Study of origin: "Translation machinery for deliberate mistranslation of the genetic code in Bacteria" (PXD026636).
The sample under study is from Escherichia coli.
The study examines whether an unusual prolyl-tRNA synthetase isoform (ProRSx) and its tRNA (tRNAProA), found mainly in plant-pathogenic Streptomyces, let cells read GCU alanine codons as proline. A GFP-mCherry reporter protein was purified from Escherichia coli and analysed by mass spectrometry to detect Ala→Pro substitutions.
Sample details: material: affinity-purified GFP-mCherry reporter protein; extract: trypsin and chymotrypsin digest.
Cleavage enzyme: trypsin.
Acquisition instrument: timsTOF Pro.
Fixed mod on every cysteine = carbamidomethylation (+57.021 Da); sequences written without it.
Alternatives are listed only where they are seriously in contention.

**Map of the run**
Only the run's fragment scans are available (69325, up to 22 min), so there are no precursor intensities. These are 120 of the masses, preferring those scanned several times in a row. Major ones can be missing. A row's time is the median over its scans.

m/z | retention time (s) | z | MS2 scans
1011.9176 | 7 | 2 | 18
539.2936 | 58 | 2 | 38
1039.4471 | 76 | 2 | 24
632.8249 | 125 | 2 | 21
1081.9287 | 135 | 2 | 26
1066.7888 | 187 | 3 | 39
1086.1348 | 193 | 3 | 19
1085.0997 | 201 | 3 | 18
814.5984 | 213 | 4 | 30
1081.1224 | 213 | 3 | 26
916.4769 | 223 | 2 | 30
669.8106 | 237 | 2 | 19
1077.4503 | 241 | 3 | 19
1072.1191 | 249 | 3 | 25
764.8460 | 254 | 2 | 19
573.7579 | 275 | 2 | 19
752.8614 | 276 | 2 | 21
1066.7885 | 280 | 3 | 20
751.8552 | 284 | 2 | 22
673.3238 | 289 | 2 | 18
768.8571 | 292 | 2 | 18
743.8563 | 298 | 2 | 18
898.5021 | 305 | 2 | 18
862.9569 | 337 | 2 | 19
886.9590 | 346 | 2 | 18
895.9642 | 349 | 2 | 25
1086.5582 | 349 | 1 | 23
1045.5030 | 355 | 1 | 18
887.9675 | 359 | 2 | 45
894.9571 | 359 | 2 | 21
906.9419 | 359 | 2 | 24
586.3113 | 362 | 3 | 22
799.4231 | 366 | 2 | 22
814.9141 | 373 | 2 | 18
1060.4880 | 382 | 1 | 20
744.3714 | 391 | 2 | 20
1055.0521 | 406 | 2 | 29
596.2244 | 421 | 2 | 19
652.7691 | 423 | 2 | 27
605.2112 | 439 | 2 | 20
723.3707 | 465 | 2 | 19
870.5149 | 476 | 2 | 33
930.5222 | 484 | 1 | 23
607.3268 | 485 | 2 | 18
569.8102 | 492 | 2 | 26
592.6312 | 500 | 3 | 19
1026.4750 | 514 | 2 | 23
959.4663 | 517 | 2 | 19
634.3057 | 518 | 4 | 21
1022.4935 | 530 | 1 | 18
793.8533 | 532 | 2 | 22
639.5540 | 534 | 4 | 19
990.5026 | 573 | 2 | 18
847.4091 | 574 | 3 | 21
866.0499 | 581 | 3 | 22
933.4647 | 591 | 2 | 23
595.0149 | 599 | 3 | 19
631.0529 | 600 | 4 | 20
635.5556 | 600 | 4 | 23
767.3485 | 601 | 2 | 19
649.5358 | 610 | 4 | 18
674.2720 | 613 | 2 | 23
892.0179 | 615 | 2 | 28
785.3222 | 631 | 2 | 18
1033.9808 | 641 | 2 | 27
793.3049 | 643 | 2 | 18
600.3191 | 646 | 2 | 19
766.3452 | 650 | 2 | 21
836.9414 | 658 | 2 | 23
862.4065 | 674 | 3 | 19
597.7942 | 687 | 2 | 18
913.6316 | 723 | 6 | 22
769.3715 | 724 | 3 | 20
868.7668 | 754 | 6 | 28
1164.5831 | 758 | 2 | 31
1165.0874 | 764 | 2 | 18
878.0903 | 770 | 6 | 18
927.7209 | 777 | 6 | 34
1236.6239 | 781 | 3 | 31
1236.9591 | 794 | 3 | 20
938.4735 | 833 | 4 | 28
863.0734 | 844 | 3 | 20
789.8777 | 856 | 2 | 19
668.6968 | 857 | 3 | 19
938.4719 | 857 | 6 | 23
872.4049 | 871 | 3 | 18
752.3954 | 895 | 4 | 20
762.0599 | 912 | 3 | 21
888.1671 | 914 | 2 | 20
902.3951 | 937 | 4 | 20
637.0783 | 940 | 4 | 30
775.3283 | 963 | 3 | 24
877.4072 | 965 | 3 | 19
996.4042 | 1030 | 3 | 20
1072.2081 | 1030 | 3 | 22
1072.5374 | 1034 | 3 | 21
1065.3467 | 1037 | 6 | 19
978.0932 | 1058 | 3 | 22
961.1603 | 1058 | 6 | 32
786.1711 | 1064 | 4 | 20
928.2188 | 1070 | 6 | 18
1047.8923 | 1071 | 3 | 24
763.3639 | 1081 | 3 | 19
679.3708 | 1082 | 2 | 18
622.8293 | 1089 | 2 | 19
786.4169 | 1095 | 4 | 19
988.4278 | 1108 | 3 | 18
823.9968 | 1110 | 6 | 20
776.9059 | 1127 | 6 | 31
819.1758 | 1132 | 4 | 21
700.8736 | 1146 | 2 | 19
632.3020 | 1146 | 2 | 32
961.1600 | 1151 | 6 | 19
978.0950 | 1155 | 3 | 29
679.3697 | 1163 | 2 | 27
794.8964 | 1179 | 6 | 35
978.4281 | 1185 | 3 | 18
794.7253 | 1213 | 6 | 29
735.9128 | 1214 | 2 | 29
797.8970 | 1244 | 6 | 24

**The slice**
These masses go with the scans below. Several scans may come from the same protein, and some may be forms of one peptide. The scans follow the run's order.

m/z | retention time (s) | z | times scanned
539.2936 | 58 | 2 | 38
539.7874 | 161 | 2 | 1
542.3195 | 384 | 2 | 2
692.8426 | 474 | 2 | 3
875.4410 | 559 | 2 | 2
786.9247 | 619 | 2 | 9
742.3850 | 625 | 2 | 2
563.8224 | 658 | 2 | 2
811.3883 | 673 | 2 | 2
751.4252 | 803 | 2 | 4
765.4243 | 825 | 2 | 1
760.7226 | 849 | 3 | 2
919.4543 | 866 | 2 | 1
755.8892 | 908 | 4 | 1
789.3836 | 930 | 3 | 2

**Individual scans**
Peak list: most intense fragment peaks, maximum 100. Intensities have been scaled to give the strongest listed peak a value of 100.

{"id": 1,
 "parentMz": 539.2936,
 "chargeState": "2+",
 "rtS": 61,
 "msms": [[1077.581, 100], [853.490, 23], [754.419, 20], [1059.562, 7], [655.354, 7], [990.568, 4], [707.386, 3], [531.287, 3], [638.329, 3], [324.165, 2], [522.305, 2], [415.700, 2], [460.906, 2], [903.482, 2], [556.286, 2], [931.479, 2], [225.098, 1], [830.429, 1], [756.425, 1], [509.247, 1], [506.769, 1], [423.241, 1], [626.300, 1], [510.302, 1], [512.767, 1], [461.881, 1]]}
Putative peptide: SHVVVNGHTK
Est. probability: 99%
Protein: Acyl-[acyl-carrier-protein]--UDP-N-acetylglucosamine O-acyltransferase (lpxA, Q8X8X8)
Ions assigned:
556.286	y5
655.354	y6
754.419	y7
853.490	y8
225.098	b2
324.165	b3
423.241	b4
522.305	b5
830.429	b8
931.479	b9
638.329	y6-NH3
903.482	a9
1077.581	parent

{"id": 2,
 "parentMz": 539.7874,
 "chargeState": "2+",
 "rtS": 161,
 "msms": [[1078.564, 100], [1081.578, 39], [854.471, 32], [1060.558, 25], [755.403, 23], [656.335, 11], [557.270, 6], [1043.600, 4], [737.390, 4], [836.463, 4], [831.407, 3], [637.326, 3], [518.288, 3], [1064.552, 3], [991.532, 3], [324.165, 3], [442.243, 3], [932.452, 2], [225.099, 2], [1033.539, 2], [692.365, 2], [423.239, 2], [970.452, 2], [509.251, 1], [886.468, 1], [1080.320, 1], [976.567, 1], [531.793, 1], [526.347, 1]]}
Compared with scan 1, this peptide measures about 0.99 Da heavier. Shared peaks include that scan's b2, b3 and b4. Moved by the same mass: scan 1's b8 to 831.407, b9 to 932.452, y5 to 557.270, y6 to 656.335, y7 to 755.403.
Putative peptide: SHVVVN[Deamidated]GHTK
Est. probability: 99%
Protein: Acyl-[acyl-carrier-protein]--UDP-N-acetylglucosamine O-acyltransferase (lpxA, Q8X8X8)
Ions assigned:
442.243	y4
557.270	y5
656.335	y6
755.403	y7
854.471	y8
991.532	y9
225.099	b2
324.165	b3
423.239	b4
637.326	b6
831.407	b8
932.452	b9
737.390	y7-H2O
836.463	y8-H2O
1078.564	parent

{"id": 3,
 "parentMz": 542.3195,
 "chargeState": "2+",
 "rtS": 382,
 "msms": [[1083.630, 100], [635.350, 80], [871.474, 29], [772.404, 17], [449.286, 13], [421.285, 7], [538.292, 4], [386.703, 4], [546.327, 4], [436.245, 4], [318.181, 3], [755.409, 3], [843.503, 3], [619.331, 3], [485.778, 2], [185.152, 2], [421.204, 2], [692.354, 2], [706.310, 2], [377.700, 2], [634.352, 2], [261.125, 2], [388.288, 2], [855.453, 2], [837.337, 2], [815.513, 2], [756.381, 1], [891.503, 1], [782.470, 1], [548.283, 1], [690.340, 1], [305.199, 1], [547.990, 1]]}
Putative peptide: LVVHPYTVR
Est. probability: 99%
Protein: Glycerophosphodiester phosphodiesterase, periplasmic (glpQ, P09394)
Ions assigned:
538.292	y4
635.350	y5
318.181	y5²⁺
772.404	y6
386.703	y6²⁺
871.474	y7
436.245	y7²⁺
485.778	y8²⁺
449.286	b4
377.700	y6-H2O²⁺
891.503	b8-H2O
1083.630	parent
261.125	int. PY

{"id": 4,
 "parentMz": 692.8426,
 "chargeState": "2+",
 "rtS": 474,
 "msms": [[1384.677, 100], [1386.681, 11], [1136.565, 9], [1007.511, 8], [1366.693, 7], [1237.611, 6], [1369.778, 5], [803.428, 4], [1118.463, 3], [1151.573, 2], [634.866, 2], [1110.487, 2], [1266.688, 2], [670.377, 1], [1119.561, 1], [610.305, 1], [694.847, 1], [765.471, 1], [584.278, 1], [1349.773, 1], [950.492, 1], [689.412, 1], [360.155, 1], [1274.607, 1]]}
Putative peptide: FTEGFDIENGKK
Est. probability: 99%
Protein: Glycerophosphodiester phosphodiesterase, periplasmic (glpQ, P09394)
Ions assigned:
803.428	y7
950.492	y8
1007.511	y9
1136.565	y10
1237.611	y11
1110.487	b10
670.377	y6-H2O
610.305	y11-H2O²⁺
360.155	b3-H2O
1384.677	parent

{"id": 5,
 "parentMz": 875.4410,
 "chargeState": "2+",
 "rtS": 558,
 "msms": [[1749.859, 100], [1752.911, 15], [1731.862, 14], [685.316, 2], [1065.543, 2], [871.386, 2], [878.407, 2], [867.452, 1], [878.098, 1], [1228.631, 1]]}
Putative peptide: ETYKYADMLAMSAKK
Est. probability: 60%
Alternative assignments: none of these 40%
Protein: Tryptophanase (tnaA, P0A853), if the peptide is right
Ions assigned:
1065.543	y10
1228.631	y11
685.316	b5
871.386	b7
1749.859	parent

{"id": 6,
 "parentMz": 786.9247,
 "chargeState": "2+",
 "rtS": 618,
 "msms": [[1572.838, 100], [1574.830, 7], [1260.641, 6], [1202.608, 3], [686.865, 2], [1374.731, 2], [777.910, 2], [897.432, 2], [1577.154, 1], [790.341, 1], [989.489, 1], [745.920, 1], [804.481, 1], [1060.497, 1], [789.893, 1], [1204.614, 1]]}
Putative peptide: SLIGPDGEQYKLPR
Est. probability: 90%
Protein: Aerobic respiration control protein ArcA (arcA, P0A9Q3)
Ions assigned:
804.481	y6
1202.608	y10
686.865	y12²⁺
897.432	b9
1060.497	b10
1572.838	parent

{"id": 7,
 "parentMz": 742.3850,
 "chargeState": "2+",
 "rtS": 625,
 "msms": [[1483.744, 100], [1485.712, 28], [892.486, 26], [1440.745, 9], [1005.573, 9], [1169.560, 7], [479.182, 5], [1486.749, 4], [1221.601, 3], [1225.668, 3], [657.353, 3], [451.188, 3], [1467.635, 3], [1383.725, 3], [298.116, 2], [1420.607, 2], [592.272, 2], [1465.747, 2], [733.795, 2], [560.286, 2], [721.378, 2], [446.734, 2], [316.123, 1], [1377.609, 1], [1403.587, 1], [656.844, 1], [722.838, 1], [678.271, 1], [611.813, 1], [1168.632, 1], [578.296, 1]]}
Putative peptide: [Carbamyl]-GASGYLPEHTLPAK
Est. probability: 85%
Alternative assignments: none of these 15%
Protein: Glycerophosphodiester phosphodiesterase, periplasmic (glpQ, P09394)
Ions assigned:
892.486	y8
1005.573	y9
1168.632	y10
1225.668	y11
656.844	y12²⁺
1383.725	y13
316.123	b4
479.182	b5
592.272	b6
1169.560	b11
298.116	b4-H2O
1483.744	parent
578.296	int. PEHTL

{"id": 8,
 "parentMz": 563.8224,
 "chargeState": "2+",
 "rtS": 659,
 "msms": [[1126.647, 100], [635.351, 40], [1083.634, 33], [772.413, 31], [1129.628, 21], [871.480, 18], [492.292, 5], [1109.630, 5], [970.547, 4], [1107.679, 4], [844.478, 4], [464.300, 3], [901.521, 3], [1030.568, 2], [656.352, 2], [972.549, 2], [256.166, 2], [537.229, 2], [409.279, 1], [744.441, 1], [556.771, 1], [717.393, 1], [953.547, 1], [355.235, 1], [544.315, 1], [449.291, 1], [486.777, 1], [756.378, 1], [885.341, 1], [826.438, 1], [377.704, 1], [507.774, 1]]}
Relative to scan 3, this peptide measures about 43.01 Da heavier. The peaks in common include that scan's y5, y6 and y7. Moved by the same mass: scan 3's b4 to 492.292.
Putative peptide: [Carbamyl]-LVVHPYTVR
Est. probability: 80%
Alternative assignments: none of these 20%
Protein: Glycerophosphodiester phosphodiesterase, periplasmic (glpQ, P09394), if the peptide is right
Ions assigned:
635.351	y5
772.413	y6
871.480	y7
970.547	y8
256.166	b2
355.235	b3
492.292	b4
377.704	y6-H2O²⁺
464.300	a4

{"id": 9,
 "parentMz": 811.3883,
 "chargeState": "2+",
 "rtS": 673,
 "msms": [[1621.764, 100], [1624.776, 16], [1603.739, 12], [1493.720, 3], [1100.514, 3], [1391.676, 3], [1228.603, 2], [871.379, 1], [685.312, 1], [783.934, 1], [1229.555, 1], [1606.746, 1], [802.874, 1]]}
Putative peptide: ETYKYADMLAMSAK
Est. probability: 90%
Protein: Tryptophanase (tnaA, P0A853)
Ions assigned:
1100.514	y10
1228.603	y11
1391.676	y12
685.312	b5
871.379	b7
802.874	parent-NH3²⁺
1621.764	parent

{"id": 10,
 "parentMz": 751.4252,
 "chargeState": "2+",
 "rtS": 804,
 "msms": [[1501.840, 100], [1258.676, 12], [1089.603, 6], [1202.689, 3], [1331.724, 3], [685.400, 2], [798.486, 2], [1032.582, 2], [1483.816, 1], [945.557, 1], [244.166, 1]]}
Putative peptide: AVEIGSFLLGRDPK
Est. probability: 99%
Protein: Tryptophanase (tnaA, P0A853)
Ions assigned:
244.166	y2
685.400	y6
798.486	y7
945.557	y8
1032.582	y9
1089.603	y10
1202.689	y11
1331.724	y12
1258.676	b12
1501.840	parent

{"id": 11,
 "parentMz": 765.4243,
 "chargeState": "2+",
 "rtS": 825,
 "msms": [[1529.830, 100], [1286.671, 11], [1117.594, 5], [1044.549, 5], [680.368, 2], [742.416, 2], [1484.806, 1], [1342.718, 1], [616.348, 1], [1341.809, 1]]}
Putative peptide: AVEIGS[Formyl]FLLGRDPK
Est. probability: 35%
Alternative assignments: none of these 65%
Protein: Tryptophanase (tnaA, P0A853), if the peptide is right
Ions assigned:
1117.594	y10
680.368	y12²⁺
1286.671	b12
1342.718	y12-NH3
1529.830	parent

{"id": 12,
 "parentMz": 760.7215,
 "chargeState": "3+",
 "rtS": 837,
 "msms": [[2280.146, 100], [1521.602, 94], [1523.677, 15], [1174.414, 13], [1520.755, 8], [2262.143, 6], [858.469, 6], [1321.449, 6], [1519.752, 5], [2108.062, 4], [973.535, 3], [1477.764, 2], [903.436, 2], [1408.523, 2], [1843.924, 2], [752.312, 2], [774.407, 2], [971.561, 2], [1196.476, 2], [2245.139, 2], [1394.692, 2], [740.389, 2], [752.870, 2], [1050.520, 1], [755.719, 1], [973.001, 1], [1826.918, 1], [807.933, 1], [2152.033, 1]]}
Putative peptide: ATYTQTHMDFIIEAFKHVK
Est. probability: 90%
Protein: Tryptophanase (tnaA, P0A853)
Ions assigned:
858.469	y7
971.561	y8
1477.764	y12
807.933	y13²⁺
1843.924	y15
973.001	y16²⁺
2108.062	y17
1196.476	b10
1826.918	y15-NH3
2280.146	parent

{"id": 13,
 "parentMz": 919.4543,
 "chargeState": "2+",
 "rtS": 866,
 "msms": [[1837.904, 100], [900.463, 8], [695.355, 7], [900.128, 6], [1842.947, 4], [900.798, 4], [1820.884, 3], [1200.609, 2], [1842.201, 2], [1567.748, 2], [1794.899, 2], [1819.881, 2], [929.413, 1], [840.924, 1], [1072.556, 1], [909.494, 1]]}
Putative peptide: [Carbamyl]-NIFGYQYTIPTHQGR
Est. probability: 40%
Alternative assignments: none of these 60%
Protein: Tryptophanase (tnaA, P0A853), if the peptide is right
Ions assigned:
695.355	y6
909.494	y8
1072.556	y9
1200.609	y10
1567.748	y13
840.924	y14²⁺
929.413	b7
1837.904	parent

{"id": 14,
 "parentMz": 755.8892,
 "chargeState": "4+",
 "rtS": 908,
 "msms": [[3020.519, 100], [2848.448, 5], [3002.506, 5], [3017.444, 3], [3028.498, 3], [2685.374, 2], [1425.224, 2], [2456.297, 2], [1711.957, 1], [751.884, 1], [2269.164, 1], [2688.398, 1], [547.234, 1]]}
Putative peptide: ATYTQTHMDFIIEAFKHVKENAANIK
Est. probability: 60%
Alternative assignments: none of these 40%
Protein: Tryptophanase (tnaA, P0A853), if the peptide is right
Ions assigned:
1711.957	y15
2456.297	y21
2685.374	y23
2848.448	y24
3020.519	parent

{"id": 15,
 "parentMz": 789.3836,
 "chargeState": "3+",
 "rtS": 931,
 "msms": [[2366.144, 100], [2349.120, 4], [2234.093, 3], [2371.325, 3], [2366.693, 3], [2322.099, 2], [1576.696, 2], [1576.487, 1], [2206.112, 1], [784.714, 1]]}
Putative peptide: none found

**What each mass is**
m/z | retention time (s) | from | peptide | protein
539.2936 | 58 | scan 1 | SHVVVNGHTK | lpxA
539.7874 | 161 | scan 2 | SHVVVN[Deamidated]GHTK | lpxA
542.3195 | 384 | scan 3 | LVVHPYTVR | glpQ
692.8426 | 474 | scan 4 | FTEGFDIENGKK | glpQ
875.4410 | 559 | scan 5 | ETYKYADMLAMSAKK (uncertain) | tnaA, if the peptide is right
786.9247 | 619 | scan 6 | SLIGPDGEQYKLPR | arcA
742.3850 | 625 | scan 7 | [Carbamyl]-GASGYLPEHTLPAK | glpQ
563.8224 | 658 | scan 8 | [Carbamyl]-LVVHPYTVR (uncertain) | glpQ, if the peptide is right
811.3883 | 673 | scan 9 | ETYKYADMLAMSAK | tnaA
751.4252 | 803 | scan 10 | AVEIGSFLLGRDPK | tnaA
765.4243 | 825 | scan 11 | AVEIGS[Formyl]FLLGRDPK (only a guess) | tnaA, if the peptide is right
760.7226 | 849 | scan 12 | ATYTQTHMDFIIEAFKHVK | tnaA
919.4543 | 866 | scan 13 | [Carbamyl]-NIFGYQYTIPTHQGR (only a guess) | tnaA, if the peptide is right
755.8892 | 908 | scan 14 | ATYTQTHMDFIIEAFKHVKENAANIK (uncertain) | tnaA, if the peptide is right
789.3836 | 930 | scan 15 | not assigned | -

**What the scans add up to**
- Scans 3, 4 and 7: 3 peptides of Glycerophosphodiester phosphodiesterase, periplasmic (glpQ, P09394). These scans cover residues 38-51, 117-128 and 308-316 of its 358 residues. Scan 8 may belong here too.
- Scans 9, 10 and 12: 3 peptides of Tryptophanase (tnaA, P0A853). These scans cover residues 256-269, 393-406 and 425-443 of its 471 residues. Scans 5, 11, 13 and 14 may belong here too.